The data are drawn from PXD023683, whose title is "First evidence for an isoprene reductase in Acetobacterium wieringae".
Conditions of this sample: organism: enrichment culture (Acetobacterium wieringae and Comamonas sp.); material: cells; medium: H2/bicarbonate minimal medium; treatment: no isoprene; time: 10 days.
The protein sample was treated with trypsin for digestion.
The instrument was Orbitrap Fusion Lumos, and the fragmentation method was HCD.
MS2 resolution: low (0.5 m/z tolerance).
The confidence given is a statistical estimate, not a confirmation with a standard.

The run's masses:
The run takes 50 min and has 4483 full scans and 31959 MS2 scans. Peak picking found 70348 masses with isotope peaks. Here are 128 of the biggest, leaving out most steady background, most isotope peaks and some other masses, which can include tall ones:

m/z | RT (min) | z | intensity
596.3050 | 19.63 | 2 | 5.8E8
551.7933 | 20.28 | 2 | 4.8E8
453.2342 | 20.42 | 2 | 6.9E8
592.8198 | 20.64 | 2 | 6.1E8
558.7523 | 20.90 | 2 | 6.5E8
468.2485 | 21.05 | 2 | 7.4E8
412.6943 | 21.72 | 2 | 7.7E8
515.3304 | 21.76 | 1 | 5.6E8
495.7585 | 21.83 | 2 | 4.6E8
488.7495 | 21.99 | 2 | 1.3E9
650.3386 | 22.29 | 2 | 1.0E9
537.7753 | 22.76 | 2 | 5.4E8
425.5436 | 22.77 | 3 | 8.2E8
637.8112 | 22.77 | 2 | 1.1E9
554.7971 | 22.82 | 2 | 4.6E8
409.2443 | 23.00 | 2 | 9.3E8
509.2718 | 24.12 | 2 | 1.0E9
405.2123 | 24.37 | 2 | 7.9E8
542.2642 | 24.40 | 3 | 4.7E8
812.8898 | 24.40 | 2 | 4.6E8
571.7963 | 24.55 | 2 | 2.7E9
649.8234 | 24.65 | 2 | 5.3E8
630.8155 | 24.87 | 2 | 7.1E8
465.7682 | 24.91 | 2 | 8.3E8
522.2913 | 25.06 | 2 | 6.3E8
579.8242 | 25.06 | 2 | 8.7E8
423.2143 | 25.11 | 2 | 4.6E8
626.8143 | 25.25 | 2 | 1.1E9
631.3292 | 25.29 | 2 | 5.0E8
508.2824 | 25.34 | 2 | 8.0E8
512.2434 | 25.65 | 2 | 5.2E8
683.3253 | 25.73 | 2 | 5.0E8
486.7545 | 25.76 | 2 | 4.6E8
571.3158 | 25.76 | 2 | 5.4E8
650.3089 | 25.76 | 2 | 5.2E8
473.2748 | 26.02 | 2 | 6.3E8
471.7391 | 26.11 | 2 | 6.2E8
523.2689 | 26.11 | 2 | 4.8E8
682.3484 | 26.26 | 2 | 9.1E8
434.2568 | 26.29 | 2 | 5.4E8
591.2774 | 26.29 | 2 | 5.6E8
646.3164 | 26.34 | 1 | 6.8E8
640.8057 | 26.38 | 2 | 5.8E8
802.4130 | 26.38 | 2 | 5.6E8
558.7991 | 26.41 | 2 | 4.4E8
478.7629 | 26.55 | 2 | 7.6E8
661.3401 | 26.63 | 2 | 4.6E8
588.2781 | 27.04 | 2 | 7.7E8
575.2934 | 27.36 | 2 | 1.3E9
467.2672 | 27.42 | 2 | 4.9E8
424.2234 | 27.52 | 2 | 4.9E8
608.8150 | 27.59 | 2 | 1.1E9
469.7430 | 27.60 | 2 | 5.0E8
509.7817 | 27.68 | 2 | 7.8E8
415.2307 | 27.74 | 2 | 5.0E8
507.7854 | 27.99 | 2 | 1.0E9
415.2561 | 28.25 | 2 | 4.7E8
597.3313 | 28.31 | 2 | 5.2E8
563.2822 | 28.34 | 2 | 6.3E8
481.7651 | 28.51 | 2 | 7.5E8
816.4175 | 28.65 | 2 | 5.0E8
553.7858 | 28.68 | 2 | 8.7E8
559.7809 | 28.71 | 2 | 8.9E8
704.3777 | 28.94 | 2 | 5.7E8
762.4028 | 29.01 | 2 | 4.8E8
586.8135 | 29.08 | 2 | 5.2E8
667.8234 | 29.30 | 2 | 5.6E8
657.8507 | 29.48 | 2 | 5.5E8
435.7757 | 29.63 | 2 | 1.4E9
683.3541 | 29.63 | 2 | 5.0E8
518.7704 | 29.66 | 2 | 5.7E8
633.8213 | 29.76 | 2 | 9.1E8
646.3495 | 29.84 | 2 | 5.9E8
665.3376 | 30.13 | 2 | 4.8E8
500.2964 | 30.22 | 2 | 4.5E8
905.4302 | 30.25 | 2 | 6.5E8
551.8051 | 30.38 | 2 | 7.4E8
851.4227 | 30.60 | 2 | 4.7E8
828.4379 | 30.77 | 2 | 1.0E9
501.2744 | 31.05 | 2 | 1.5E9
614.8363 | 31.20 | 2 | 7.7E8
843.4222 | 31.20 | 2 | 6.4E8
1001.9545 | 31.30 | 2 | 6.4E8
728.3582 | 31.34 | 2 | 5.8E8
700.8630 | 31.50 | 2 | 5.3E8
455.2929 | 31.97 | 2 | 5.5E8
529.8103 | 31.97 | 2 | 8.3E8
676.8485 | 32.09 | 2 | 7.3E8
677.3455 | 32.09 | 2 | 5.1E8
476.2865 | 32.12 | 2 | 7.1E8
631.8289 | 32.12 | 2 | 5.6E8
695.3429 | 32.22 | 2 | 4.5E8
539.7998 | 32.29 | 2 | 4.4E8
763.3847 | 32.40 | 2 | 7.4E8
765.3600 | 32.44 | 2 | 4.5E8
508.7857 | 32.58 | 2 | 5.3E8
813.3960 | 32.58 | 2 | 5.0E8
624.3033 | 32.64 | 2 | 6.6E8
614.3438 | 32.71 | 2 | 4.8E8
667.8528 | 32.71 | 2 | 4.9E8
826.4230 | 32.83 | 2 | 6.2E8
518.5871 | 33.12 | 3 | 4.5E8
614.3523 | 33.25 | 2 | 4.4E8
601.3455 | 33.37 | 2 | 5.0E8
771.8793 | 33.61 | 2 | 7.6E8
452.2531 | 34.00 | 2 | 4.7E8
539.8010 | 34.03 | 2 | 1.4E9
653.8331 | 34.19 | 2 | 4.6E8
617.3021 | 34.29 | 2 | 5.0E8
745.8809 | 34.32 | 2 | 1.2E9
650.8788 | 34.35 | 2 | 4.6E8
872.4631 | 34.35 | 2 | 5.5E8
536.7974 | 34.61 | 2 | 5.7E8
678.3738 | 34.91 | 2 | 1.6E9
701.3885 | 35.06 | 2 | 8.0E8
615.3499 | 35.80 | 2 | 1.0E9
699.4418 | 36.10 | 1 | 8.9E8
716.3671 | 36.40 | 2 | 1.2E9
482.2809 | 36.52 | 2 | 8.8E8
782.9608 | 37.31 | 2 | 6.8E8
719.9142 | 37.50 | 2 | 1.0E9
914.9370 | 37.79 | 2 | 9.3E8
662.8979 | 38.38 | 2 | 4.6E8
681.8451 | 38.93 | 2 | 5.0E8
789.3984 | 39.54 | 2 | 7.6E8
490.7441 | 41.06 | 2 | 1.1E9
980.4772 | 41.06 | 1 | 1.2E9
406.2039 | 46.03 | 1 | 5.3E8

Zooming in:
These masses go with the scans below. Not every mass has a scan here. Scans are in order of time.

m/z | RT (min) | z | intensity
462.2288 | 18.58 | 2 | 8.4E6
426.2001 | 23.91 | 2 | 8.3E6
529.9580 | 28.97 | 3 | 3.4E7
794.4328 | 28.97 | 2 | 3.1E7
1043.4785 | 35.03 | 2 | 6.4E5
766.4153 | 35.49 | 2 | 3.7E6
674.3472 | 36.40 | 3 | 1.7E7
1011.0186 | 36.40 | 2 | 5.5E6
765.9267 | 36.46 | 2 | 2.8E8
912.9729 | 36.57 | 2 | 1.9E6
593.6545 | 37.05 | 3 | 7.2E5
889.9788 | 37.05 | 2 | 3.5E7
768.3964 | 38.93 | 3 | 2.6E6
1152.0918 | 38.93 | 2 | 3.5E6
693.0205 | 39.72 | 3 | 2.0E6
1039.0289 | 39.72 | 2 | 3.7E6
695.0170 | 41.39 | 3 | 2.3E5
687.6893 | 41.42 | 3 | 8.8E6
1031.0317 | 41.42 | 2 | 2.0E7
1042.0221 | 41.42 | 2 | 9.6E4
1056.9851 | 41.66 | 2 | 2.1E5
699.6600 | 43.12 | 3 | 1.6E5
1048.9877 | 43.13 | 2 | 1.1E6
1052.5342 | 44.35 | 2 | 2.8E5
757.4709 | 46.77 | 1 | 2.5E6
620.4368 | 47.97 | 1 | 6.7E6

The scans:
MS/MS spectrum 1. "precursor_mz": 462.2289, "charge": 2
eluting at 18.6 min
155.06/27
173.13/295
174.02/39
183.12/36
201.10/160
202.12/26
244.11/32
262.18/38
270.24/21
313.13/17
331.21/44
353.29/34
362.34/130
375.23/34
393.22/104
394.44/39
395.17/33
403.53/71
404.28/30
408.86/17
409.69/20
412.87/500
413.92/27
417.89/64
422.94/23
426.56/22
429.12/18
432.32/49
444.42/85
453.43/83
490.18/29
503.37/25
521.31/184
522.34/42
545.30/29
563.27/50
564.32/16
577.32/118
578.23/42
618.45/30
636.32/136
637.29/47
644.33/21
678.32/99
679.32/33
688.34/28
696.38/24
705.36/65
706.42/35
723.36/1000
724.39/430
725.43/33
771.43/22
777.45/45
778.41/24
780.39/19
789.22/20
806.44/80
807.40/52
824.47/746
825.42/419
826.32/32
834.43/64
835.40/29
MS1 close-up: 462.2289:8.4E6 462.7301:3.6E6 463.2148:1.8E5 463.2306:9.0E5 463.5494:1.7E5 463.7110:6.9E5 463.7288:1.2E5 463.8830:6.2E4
Peptide: VTSDKMDK (firm, 99%)
Fragment assignments: 262.18 = y2 | 393.22 = y3 | 521.31 = y4 | 636.32 = y5 | 723.36 = y6 | 362.34 = y6(2+) | 824.47 = y7 | 412.87 = y7(2+) | 201.10 = b2 | 777.45 = b7 | 705.36 = y6-H2O | 806.44 = y7-H2O | 183.12 = b2-H2O | 270.24 = b3-H2O | 644.33 = b6-H2O | 173.13 = a2 | 453.43 = prec-H2O(2+) | 522.34 = y4 isotope | 637.29 = y5 isotope | 724.39 = y6 isotope | 778.41 = b7 isotope | 825.42 = y7 isotope

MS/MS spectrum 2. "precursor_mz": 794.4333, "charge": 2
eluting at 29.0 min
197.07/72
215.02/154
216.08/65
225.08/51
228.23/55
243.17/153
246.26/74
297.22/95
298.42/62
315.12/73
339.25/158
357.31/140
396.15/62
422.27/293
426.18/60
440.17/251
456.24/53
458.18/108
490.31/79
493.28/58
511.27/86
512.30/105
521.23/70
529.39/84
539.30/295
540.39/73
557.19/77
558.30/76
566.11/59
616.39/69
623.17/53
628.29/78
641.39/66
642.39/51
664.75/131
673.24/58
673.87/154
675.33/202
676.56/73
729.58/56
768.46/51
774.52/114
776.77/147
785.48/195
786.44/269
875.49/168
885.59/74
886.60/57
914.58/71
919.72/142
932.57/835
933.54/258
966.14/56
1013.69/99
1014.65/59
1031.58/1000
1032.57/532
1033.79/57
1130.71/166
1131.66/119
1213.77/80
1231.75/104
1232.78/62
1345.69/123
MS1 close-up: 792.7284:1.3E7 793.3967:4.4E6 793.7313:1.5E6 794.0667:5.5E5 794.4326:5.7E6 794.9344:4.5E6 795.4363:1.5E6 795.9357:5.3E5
Peptide: ELNTVVGTVGKDEVK (firm, 99%)
Fragment assignments: 246.26 = y2 | 490.31 = y4 | 675.33 = y6 | 774.52 = y7 | 875.49 = y8 | 932.57 = y9 | 1031.58 = y10 | 1130.71 = y11 | 566.11 = y11(2+) | 1231.75 = y12 | 616.39 = y12(2+) | 1345.69 = y13 | 673.87 = y13(2+) | 243.17 = b2 | 458.18 = b4 | 228.23 = y2-H2O | 914.58 = y9-H2O | 1013.69 = y10-H2O | 225.08 = b2-H2O | 339.25 = b3-H2O | 440.17 = b4-H2O | 539.30 = b5-H2O | 215.02 = a2 | 529.39 = a5 | 628.29 = a6 | 885.59 = a9 | 357.31 = b3 or y3-H2O | 785.48 = prec-H2O(2+) | 933.54 = y9 isotope | 1032.57 = y10 isotope | 1131.66 = y11 isotope | 1232.78 = y12 isotope

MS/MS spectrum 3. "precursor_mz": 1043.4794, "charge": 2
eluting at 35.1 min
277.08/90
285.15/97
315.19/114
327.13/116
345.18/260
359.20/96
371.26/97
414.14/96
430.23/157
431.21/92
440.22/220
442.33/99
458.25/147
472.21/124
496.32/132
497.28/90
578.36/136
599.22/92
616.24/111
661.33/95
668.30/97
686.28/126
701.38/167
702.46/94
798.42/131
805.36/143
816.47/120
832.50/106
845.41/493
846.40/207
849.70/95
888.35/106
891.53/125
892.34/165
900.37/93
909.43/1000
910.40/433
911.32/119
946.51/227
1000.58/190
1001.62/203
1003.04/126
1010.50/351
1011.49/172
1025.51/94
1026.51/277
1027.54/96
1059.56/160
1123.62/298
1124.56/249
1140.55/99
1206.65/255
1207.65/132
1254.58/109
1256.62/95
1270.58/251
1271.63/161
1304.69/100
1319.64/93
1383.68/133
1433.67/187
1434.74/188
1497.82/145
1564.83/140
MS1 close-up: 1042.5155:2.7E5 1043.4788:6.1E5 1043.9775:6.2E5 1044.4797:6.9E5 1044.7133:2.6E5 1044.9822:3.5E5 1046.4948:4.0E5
Peptide: SEAGLMNLM(+15.99)LTPSM(+15.99)NTSEK (firm, 99%)
Fragment assignments: 578.36 = y5 | 909.43 = y8 | 1010.50 = y9 | 1123.62 = y10 | 1270.58 = y11 | 1383.68 = y12 | 1497.82 = y13 | 345.18 = b4 | 458.25 = b5 | 816.47 = b8 | 327.13 = b4-H2O | 440.22 = b5-H2O | 686.28 = b7-NH3 | 798.42 = b8-H2O | 946.51 = b9-NH3 | 1059.56 = b10-NH3 | 1256.62 = b12-H2O | 430.23 = a5 | 910.40 = y8 isotope | 1011.49 = y9 isotope | 1124.56 = y10 isotope | 1271.63 = y11 isotope

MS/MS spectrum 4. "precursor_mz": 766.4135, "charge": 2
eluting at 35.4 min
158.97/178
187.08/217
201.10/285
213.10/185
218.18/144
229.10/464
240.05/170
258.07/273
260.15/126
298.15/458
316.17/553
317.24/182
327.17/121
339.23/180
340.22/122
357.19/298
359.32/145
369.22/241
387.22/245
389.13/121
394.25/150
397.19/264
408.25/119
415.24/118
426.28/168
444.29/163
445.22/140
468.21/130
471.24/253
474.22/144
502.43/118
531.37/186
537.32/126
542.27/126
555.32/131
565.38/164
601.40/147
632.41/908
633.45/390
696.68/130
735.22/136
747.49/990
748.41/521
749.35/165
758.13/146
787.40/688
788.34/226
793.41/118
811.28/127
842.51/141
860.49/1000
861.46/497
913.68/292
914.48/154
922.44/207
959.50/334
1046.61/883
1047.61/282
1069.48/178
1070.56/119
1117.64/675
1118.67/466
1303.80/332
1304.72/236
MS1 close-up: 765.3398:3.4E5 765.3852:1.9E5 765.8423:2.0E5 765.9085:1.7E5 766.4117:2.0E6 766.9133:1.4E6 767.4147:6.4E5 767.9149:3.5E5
Peptide: VESVASVLN(+0.98)TGDVLK (firm, 98%)
Fragment assignments: 260.15 = y2 | 359.32 = y3 | 474.22 = y4 | 531.37 = y5 | 632.41 = y6 | 747.49 = y7 | 860.49 = y8 | 959.50 = y9 | 1046.61 = y10 | 1117.64 = y11 | 1303.80 = y13 | 229.10 = b2 | 316.17 = b3 | 415.24 = b4 | 842.51 = y8-H2O | 298.15 = b3-H2O | 397.19 = b4-H2O | 468.21 = b5-H2O | 555.32 = b6-H2O | 201.10 = a2 | 387.22 = a4 | 633.45 = y6 isotope | 748.41 = y7 isotope | 861.46 = y8 isotope | 1047.61 = y10 isotope | 1118.67 = y11 isotope | 1304.72 = y13 isotope

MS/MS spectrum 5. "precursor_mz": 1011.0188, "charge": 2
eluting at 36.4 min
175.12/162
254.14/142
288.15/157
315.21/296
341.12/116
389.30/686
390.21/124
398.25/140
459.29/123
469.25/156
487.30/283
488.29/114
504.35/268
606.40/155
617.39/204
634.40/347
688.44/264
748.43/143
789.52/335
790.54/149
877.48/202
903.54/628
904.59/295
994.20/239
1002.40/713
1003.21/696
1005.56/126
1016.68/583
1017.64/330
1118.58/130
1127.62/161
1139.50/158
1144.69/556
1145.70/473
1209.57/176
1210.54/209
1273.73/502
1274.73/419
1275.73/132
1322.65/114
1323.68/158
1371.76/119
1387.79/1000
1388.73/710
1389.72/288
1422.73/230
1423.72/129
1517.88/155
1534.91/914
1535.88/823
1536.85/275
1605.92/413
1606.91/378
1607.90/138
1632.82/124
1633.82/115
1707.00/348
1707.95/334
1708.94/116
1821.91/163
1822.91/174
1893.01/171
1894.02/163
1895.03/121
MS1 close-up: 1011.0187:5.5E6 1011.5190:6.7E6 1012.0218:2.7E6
Peptide: KADTAFNEQLNTALDTLR (firm, 99%)
Fragment assignments: 175.12 = y1 | 288.15 = y2 | 389.30 = y3 | 504.35 = y4 | 688.44 = y6 | 789.52 = y7 | 903.54 = y8 | 1016.68 = y9 | 1144.69 = y10 | 1273.73 = y11 | 1387.79 = y12 | 1534.91 = y13 | 1605.92 = y14 | 1707.00 = y15 | 1821.91 = y16 | 1893.01 = y17 | 315.21 = b3 | 487.30 = b5 | 634.40 = b6 | 748.43 = b7 | 877.48 = b8 | 1005.56 = b9 | 1118.58 = b10 | 1517.88 = b14 | 1632.82 = b15 | 1127.62 = y10-NH3 | 398.25 = b4-H2O | 469.25 = b5-H2O | 459.29 = a5 | 606.40 = a6 | 617.39 = y5 or b6-NH3 | 1002.40 = prec-H2O(2+) | 390.21 = y3 isotope | 488.29 = b5 isotope | 790.54 = y7 isotope | 904.59 = y8 isotope | 1017.64 = y9 isotope | 1145.70 = y10 isotope | 1274.73 = y11 isotope | 1388.73 = y12 isotope | 1535.88 = y13 isotope | 1606.91 = y14 isotope | 1633.82 = b15 isotope | 1707.95 = y15 isotope | 1822.91 = y16 isotope | 1894.02 = y17 isotope

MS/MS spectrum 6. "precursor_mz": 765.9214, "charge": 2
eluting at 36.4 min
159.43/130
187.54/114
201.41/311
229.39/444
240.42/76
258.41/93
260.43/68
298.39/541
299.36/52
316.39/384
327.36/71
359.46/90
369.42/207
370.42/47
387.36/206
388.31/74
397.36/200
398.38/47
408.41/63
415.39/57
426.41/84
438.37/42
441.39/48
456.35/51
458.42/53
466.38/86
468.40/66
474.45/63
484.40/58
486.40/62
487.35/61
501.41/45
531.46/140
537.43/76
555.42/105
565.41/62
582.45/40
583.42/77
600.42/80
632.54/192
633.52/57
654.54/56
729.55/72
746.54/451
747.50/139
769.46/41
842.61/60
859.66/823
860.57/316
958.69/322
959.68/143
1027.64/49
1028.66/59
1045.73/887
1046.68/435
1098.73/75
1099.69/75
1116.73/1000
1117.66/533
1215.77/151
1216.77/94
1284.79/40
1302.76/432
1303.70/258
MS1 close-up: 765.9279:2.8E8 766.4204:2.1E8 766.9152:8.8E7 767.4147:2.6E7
Relative to scan 4, the neutral mass is about 0.98 Da lighter. Shared peaks include that scan's b2, b3, b4, y2, y3, y4, y5 and y6.
Peptide: VESVASVLNTGDVLK (firm, 99%)
Fragment assignments: 260.43 = y2 | 359.46 = y3 | 474.45 = y4 | 531.46 = y5 | 632.54 = y6 | 746.54 = y7 | 859.66 = y8 | 958.69 = y9 | 1045.73 = y10 | 1116.73 = y11 | 1215.77 = y12 | 1302.76 = y13 | 229.39 = b2 | 316.39 = b3 | 415.39 = b4 | 486.40 = b5 | 456.35 = y4-H2O | 729.55 = y7-NH3 | 842.61 = y8-NH3 | 1027.64 = y10-H2O | 1028.66 = y10-NH3 | 1098.73 = y11-H2O | 1099.69 = y11-NH3 | 1284.79 = y13-H2O | 397.36 = b4-H2O | 468.40 = b5-H2O | 555.42 = b6-H2O | 654.54 = b7-H2O | 201.41 = a2 | 387.36 = a4 | 458.42 = a5 | 398.38 = b4-H2O isotope | 633.52 = y6 isotope | 747.50 = y7 isotope | 860.57 = y8 isotope | 959.68 = y9 isotope | 1046.68 = y10 isotope | 1117.66 = y11 isotope | 1216.77 = y12 isotope | 1303.70 = y13 isotope

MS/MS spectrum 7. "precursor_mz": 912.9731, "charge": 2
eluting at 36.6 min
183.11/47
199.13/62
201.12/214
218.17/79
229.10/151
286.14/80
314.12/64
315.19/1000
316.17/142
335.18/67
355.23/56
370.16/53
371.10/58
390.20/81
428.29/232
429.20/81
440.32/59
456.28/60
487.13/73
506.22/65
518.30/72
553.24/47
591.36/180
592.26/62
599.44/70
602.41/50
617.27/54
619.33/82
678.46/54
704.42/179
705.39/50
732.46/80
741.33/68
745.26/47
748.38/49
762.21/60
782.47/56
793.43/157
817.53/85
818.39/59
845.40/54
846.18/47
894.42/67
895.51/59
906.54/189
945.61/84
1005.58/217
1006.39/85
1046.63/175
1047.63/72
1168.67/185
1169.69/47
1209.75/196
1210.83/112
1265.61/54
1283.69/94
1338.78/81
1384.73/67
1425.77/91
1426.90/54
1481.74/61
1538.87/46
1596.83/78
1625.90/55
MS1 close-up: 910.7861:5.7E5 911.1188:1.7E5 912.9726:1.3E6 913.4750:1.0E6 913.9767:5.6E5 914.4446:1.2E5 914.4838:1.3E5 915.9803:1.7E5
Peptide: VEGNSEYTQLLYIPAK (firm, 99%)
Fragment assignments: 218.17 = y2 | 315.19 = y3 | 428.29 = y4 | 591.36 = y5 | 704.42 = y6 | 817.53 = y7 | 945.61 = y8 | 1046.63 = y9 | 1209.75 = y10 | 1338.78 = y11 | 1425.77 = y12 | 1596.83 = y14 | 229.10 = b2 | 286.14 = b3 | 487.13 = b5 | 762.21 = b7-NH3 | 201.12 = a2 or y2-NH3 | 429.20 = y4 isotope | 592.26 = y5 isotope | 705.39 = y6 isotope | 1047.63 = y9 isotope | 1210.83 = y10 isotope | 1426.90 = y12 isotope

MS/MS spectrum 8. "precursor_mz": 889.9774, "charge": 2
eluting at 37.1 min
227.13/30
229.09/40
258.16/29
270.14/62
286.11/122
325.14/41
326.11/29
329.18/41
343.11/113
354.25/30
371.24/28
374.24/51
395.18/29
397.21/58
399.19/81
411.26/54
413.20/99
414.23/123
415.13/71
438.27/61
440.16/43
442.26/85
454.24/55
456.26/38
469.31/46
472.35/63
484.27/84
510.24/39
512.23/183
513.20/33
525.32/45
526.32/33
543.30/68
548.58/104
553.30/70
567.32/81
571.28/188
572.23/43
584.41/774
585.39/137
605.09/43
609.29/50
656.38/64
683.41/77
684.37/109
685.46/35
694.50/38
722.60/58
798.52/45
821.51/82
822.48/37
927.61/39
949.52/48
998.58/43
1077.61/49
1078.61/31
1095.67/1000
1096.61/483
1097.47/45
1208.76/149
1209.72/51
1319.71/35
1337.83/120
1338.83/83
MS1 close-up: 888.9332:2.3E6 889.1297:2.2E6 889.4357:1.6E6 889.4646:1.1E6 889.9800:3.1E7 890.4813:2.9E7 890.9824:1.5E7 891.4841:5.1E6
Peptide: GDLGVEIPAEDVPLVQK (firm, 99%)
Fragment assignments: 374.24 = y3 | 584.41 = y5 | 683.41 = y6 | 798.52 = y7 | 927.61 = y8 | 998.58 = y9 | 1095.67 = y10 | 548.58 = y10(2+) | 1208.76 = y11 | 1337.83 = y12 | 286.11 = b3 | 343.11 = b4 | 442.26 = b5 | 571.28 = b6 | 684.37 = b7 | 469.31 = y4-H2O | 567.32 = y5-NH3 | 1077.61 = y10-H2O | 1319.71 = y12-H2O | 325.14 = b4-H2O | 553.30 = b6-H2O | 414.23 = a5 | 543.30 = a6 | 656.38 = a7 | 572.23 = b6 isotope | 585.39 = y5 isotope | 685.46 = b7 isotope | 1209.72 = y11 isotope | 1338.83 = y12 isotope

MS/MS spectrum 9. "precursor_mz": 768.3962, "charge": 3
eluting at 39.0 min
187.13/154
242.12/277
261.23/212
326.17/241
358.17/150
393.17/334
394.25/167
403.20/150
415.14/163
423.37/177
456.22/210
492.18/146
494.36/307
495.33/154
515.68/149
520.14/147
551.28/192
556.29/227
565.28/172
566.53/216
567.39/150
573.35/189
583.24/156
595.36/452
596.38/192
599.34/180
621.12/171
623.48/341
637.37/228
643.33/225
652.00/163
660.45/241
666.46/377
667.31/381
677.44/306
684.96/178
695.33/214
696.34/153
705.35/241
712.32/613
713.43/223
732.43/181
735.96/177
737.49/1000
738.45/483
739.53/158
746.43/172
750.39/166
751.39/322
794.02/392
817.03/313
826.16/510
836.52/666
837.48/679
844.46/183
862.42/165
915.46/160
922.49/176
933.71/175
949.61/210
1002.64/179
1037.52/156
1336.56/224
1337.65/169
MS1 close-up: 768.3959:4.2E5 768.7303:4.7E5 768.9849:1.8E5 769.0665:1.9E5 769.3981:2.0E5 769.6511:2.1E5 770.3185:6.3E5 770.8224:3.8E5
Peptide: IQLNNEPIDDDSLVAATTFVK (firm, 99%)
Fragment assignments: 393.17 = y3 | 494.36 = y4 | 595.36 = y5 | 666.46 = y6 | 737.49 = y7 | 836.52 = y8 | 949.61 = y9 | 242.12 = b2 | 583.24 = b5 | 712.32 = b6 | 922.49 = b8 | 1037.52 = b9 | 565.28 = b5-H2O | 695.33 = b6-NH3 | 596.38 = y5 isotope | 713.43 = b6 isotope | 738.45 = y7 isotope

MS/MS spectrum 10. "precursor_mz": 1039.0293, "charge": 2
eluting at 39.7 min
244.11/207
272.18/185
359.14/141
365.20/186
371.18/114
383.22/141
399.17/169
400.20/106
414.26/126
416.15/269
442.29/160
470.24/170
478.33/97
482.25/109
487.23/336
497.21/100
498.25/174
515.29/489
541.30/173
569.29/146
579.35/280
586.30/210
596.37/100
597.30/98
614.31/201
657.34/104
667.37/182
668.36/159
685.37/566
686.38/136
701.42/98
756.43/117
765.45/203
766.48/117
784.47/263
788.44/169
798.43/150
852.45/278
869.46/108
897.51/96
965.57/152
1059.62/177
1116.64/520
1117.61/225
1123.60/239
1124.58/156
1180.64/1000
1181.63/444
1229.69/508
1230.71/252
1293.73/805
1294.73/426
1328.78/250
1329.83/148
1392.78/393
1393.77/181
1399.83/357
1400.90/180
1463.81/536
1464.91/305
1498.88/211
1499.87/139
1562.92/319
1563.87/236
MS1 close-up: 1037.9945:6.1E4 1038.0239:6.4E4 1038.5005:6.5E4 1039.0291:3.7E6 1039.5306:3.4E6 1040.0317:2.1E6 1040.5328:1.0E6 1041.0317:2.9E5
Peptide: DQDGVVAVIGGTLSGETLAM(+15.99)K (firm, 99%)
Fragment assignments: 365.20 = y3 | 478.33 = y4 | 579.35 = y5 | 765.45 = y7 | 852.45 = y8 | 965.57 = y9 | 1123.60 = y11 | 1180.64 = y12 | 1293.73 = y13 | 1392.78 = y14 | 1463.81 = y15 | 1562.92 = y16 | 244.11 = b2 | 359.14 = b3 | 416.15 = b4 | 515.29 = b5 | 614.31 = b6 | 685.37 = b7 | 784.47 = b8 | 897.51 = b9 | 1498.88 = b16 | 399.17 = b4-NH3 | 497.21 = b5-H2O | 498.25 = b5-NH3 | 596.37 = b6-H2O | 667.37 = b7-H2O | 487.23 = a5 | 586.30 = a6 | 657.34 = a7 | 756.43 = a8 | 869.46 = a9 | 686.38 = b7 isotope | 1124.58 = y11 isotope | 1181.63 = y12 isotope | 1294.73 = y13 isotope | 1393.77 = y14 isotope | 1464.91 = y15 isotope | 1499.87 = b16 isotope | 1563.87 = y16 isotope

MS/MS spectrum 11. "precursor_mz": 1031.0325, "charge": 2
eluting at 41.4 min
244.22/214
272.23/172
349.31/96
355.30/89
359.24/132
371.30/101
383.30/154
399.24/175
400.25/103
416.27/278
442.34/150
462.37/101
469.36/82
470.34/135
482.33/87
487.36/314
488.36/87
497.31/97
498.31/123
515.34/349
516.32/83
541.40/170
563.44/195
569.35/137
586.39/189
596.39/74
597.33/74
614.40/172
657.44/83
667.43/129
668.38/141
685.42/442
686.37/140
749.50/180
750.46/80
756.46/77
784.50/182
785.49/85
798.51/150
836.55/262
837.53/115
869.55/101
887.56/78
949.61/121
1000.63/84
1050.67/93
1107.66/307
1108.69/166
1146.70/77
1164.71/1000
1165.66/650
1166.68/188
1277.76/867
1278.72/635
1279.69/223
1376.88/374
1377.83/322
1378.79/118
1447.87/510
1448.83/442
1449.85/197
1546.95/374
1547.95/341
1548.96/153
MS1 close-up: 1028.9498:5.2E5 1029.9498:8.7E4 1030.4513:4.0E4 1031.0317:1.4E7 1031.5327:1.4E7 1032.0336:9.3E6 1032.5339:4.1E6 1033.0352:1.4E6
Relative to scan 10, this peptide measures about 15.99 Da lighter. Recurring here: that scan's b2, b3, b4, b5, b6, b7 and b8. Shifted by that mass: scan 10's y3 to 349.31, y4 to 462.37, y5 to 563.44, y7 to 749.50, y8 to 836.55.
Peptide: DQDGVVAVIGGTLSGETLAMK (firm, 99%)
Fragment assignments: 349.31 = y3 | 462.37 = y4 | 563.44 = y5 | 749.50 = y7 | 836.55 = y8 | 949.61 = y9 | 1050.67 = y10 | 1107.66 = y11 | 1164.71 = y12 | 1277.76 = y13 | 1376.88 = y14 | 1447.87 = y15 | 1546.95 = y16 | 244.22 = b2 | 359.24 = b3 | 416.27 = b4 | 515.34 = b5 | 614.40 = b6 | 685.42 = b7 | 784.50 = b8 | 1146.70 = y12-H2O | 399.24 = b4-NH3 | 497.31 = b5-H2O | 498.31 = b5-NH3 | 596.39 = b6-H2O | 667.43 = b7-H2O | 668.38 = b7-NH3 | 487.36 = a5 | 586.39 = a6 | 657.44 = a7 | 756.46 = a8 | 869.55 = a9 | 516.32 = b5 isotope | 686.37 = b7 isotope | 750.46 = y7 isotope | 785.49 = b8 isotope | 837.53 = y8 isotope | 1108.69 = y11 isotope | 1165.66 = y12 isotope | 1278.72 = y13 isotope | 1377.83 = y14 isotope | 1448.83 = y15 isotope | 1547.95 = y16 isotope

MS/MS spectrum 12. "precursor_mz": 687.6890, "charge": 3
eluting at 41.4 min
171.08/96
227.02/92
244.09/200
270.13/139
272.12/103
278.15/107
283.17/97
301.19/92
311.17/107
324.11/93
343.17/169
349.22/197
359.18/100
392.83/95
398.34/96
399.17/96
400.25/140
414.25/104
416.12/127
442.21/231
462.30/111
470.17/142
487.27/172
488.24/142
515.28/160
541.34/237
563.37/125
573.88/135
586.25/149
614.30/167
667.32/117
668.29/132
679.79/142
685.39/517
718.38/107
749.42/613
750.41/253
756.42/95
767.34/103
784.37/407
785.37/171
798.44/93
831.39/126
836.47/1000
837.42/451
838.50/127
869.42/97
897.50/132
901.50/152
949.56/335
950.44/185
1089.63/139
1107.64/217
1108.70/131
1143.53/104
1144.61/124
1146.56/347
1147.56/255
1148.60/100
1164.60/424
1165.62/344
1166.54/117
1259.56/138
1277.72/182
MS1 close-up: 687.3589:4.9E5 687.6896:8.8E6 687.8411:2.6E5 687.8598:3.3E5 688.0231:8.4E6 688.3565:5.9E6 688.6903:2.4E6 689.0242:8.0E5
The same neutral mass as scan 11, in a different charge state and at about the same time. Recurring here: scan 11's y4, y5, y7, y8, y9, y11, y12 and y13.
Peptide: DQDGVVAVIGGTLSGETLAMK (firm, 99%)
Fragment assignments: 278.15 = y2 | 349.22 = y3 | 462.30 = y4 | 563.37 = y5 | 749.42 = y7 | 836.47 = y8 | 949.56 = y9 | 1107.64 = y11 | 1164.60 = y12 | 1277.72 = y13 | 244.09 = b2 | 359.18 = b3 | 416.12 = b4 | 515.28 = b5 | 614.30 = b6 | 784.37 = b8 | 897.50 = b9 | 1089.63 = y11-H2O | 573.88 = y12-H2O(2+) | 667.32 = b7-H2O | 668.29 = b7-NH3 | 487.27 = a5 | 756.42 = a8 | 685.39 = b7 or b15(2+) | 750.41 = y7 isotope | 785.37 = b8 isotope | 837.42 = y8 isotope | 950.44 = y9 isotope | 1108.70 = y11 isotope | 1165.62 = y12 isotope

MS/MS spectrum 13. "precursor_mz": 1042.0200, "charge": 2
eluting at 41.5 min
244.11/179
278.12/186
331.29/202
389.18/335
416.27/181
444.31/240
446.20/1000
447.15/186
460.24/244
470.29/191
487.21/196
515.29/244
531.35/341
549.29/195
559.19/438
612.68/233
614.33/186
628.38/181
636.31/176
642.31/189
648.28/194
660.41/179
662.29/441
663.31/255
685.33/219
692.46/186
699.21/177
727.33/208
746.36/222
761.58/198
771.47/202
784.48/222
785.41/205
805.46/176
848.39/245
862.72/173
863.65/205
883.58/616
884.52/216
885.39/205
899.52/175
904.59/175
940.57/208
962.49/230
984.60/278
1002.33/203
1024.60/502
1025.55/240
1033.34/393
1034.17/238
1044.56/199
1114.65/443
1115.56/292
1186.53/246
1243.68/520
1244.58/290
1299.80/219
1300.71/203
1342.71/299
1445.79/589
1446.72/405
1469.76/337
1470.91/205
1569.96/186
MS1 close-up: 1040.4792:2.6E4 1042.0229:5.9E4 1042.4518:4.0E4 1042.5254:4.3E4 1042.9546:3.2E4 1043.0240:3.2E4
Against scan 11, this peptide measures about 21.97 Da heavier. Shared peaks include scan 11's b2, b4, b5, b6, b7 and b8. Shifted by that mass: that scan's y7 to 771.47, y12 to 1186.53, y13 to 1299.80, y15 to 1469.76.
Peptide: DQDGVVAVIGGTLSGETLAMK and a sodium ion in place of a proton (+21.982 Da), position not fixed by the fragments (good, 90%)
Fragment assignments: 278.12 = y2 | 771.47 = y7 | 1186.53 = y12 | 1299.80 = y13 | 1469.76 = y15 | 984.60 = y20(2+) | 244.11 = b2 | 416.27 = b4 | 515.29 = b5 | 614.33 = b6 | 685.33 = b7 | 784.48 = b8 | 444.31 = y4-H2O | 487.21 = a5 | 331.29 = a3 or y3-H2O | 1033.34 = prec-H2O(2+) | 1300.71 = y13 isotope | 1470.91 = y15 isotope

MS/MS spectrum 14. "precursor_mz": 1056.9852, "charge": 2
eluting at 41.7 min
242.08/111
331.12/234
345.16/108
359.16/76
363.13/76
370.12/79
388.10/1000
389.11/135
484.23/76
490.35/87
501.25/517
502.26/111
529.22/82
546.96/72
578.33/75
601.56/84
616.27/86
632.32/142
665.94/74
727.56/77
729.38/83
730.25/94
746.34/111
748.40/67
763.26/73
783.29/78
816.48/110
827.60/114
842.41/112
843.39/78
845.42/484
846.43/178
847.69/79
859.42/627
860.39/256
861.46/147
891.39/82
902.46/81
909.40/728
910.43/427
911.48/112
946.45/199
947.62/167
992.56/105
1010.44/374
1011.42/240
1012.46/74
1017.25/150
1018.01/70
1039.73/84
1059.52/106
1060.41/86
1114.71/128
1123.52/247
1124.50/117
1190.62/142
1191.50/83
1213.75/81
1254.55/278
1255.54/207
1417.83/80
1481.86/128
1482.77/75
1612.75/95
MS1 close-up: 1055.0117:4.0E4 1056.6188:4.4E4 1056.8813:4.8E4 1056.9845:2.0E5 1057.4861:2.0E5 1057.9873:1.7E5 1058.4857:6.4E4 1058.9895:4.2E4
Against scan 3, the neutral mass is about 27.01 Da heavier. Shared peaks include that scan's y5, y8, y9 and y10.
Peptide: (+43.01)-SEAGLMNLMLTPSM(+15.99)NTSEK (good, 85%)
Fragment assignments: 363.13 = y3 | 578.33 = y5 | 909.40 = y8 | 1010.44 = y9 | 1123.52 = y10 | 1254.55 = y11 | 1612.75 = y14 | 331.12 = b3 | 388.10 = b4 | 501.25 = b5 | 632.32 = b6 | 746.34 = b7 | 859.42 = b8 | 345.16 = y3-H2O | 891.39 = y8-H2O | 242.08 = b2-H2O | 370.12 = b4-H2O | 484.23 = b5-NH3 | 729.38 = b7-NH3 | 842.41 = b8-NH3 | 389.11 = b4 isotope | 502.26 = b5 isotope | 843.39 = b8-NH3 isotope | 860.39 = b8 isotope | 910.43 = y8 isotope | 1011.42 = y9 isotope | 1124.50 = y10 isotope | 1255.54 = y11 isotope

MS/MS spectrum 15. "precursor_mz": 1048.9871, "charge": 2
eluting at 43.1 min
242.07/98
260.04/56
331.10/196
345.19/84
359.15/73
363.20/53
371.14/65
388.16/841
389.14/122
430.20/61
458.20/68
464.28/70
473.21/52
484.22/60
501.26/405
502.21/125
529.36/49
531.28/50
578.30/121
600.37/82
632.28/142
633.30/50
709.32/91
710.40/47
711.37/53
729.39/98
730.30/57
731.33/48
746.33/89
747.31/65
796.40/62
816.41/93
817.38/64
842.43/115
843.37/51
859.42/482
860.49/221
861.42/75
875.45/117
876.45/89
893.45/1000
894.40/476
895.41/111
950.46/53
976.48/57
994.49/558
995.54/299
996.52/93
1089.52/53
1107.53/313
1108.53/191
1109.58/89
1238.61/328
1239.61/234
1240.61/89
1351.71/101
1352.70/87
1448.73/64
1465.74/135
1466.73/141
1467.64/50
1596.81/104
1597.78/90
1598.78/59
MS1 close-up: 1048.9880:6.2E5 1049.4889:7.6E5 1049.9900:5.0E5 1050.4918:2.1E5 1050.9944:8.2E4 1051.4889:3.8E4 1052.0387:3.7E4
Against scan 14, this peptide measures about 16.00 Da lighter. Shared peaks include that scan's b3, b4, b5, b6, b7, b8, y3 and y5. Shifted by that mass: that scan's y8 to 893.45, y9 to 994.49, y10 to 1107.53, y11 to 1238.61, y14 to 1596.81.
Peptide: (+43.01)-SEAGLMNLMLTPSMNTSEK (good, 85%)
Fragment assignments: 363.20 = y3 | 464.28 = y4 | 578.30 = y5 | 709.32 = y6 | 796.40 = y7 | 893.45 = y8 | 994.49 = y9 | 1107.53 = y10 | 1238.61 = y11 | 1351.71 = y12 | 1465.74 = y13 | 1596.81 = y14 | 260.04 = b2 | 331.10 = b3 | 388.16 = b4 | 501.26 = b5 | 632.28 = b6 | 746.33 = b7 | 859.42 = b8 | 345.19 = y3-H2O | 875.45 = y8-H2O | 976.48 = y9-H2O | 1089.52 = y10-H2O | 1448.73 = y13-NH3 | 242.07 = b2-H2O | 371.14 = b4-NH3 | 484.22 = b5-NH3 | 729.39 = b7-NH3 | 842.43 = b8-NH3 | 473.21 = a5 | 389.14 = b4 isotope | 502.21 = b5 isotope | 633.30 = b6 isotope | 710.40 = y6 isotope | 730.30 = b7-NH3 isotope | 843.37 = b8-NH3 isotope | 860.49 = b8 isotope | 894.40 = y8 isotope | 995.54 = y9 isotope | 1108.53 = y10 isotope | 1239.61 = y11 isotope | 1352.70 = y12 isotope | 1466.73 = y13 isotope | 1597.78 = y14 isotope

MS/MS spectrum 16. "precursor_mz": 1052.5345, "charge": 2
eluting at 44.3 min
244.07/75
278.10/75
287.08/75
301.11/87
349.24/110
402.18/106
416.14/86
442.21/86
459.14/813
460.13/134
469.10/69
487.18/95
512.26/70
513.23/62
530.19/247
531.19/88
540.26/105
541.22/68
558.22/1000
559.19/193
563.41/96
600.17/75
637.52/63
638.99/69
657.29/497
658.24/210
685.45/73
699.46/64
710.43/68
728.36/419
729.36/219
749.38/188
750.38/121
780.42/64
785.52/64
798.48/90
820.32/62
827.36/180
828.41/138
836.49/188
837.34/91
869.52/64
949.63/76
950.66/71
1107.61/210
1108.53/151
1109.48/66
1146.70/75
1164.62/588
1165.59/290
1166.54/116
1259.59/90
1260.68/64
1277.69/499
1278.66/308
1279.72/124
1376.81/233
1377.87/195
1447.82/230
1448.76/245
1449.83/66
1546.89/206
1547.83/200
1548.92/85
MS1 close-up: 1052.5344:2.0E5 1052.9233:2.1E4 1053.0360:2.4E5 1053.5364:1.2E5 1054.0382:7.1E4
Against scan 11, the neutral mass is about 43.00 Da heavier. The peaks in common include that scan's y8, y9, y11, y12, y13, y14, y15 and y16. Moved by the same mass: scan 11's b2 to 287.08, b3 to 402.18, b4 to 459.14, b5 to 558.22, b6 to 657.29.
Peptide: (+43.01)-DQDGVVAVIGGTLSGETLAMK (good, 85%)
Fragment assignments: 278.10 = y2 | 349.24 = y3 | 563.41 = y5 | 749.38 = y7 | 836.49 = y8 | 949.63 = y9 | 1107.61 = y11 | 1164.62 = y12 | 1277.69 = y13 | 1376.81 = y14 | 1447.82 = y15 | 1546.89 = y16 | 287.08 = b2 | 402.18 = b3 | 459.14 = b4 | 558.22 = b5 | 657.29 = b6 | 728.36 = b7 | 827.36 = b8 | 1146.70 = y12-H2O | 442.21 = b4-NH3 | 540.26 = b5-H2O | 710.43 = b7-H2O | 530.19 = a5 | 460.13 = b4 isotope | 559.19 = b5 isotope | 658.24 = b6 isotope | 729.36 = b7 isotope | 837.34 = y8 isotope | 1108.53 = y11 isotope | 1165.59 = y12 isotope | 1278.66 = y13 isotope | 1377.87 = y14 isotope | 1448.76 = y15 isotope | 1547.83 = y16 isotope

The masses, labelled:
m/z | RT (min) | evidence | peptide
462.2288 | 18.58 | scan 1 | VTSDKMDK
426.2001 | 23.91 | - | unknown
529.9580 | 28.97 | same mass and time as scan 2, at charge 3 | ELNTVVGTVGKDEVK
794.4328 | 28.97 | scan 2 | ELNTVVGTVGKDEVK
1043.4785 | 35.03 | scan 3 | SEAGLMNLM(+15.99)LTPSM(+15.99)NTSEK
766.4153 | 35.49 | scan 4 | VESVASVLN(+0.98)TGDVLK
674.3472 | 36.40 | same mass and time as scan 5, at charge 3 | KADTAFNEQLNTALDTLR
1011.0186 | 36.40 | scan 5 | KADTAFNEQLNTALDTLR
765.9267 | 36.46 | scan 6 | VESVASVLNTGDVLK
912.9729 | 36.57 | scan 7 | VEGNSEYTQLLYIPAK
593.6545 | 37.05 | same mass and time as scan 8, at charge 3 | GDLGVEIPAEDVPLVQK
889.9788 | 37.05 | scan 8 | GDLGVEIPAEDVPLVQK
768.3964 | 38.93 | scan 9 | IQLNNEPIDDDSLVAATTFVK
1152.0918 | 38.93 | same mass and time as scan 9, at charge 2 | IQLNNEPIDDDSLVAATTFVK
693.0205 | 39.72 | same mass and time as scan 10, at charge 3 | DQDGVVAVIGGTLSGETLAM(+15.99)K
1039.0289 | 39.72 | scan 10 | DQDGVVAVIGGTLSGETLAM(+15.99)K
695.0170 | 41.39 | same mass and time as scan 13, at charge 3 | DQDGVVAVIGGTLSGETLAMK plus a sodium ion in place of a proton (+21.982 Da), site not determined
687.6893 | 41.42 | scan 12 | DQDGVVAVIGGTLSGETLAMK
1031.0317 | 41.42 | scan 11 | DQDGVVAVIGGTLSGETLAMK
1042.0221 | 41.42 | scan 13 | DQDGVVAVIGGTLSGETLAMK with a sodium ion in place of a proton (+21.982 Da); the site is not settled
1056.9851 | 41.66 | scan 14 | (+43.01)-SEAGLMNLMLTPSM(+15.99)NTSEK
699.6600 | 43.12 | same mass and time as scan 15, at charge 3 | (+43.01)-SEAGLMNLMLTPSMNTSEK
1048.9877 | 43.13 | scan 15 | (+43.01)-SEAGLMNLMLTPSMNTSEK
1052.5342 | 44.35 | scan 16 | (+43.01)-DQDGVVAVIGGTLSGETLAMK
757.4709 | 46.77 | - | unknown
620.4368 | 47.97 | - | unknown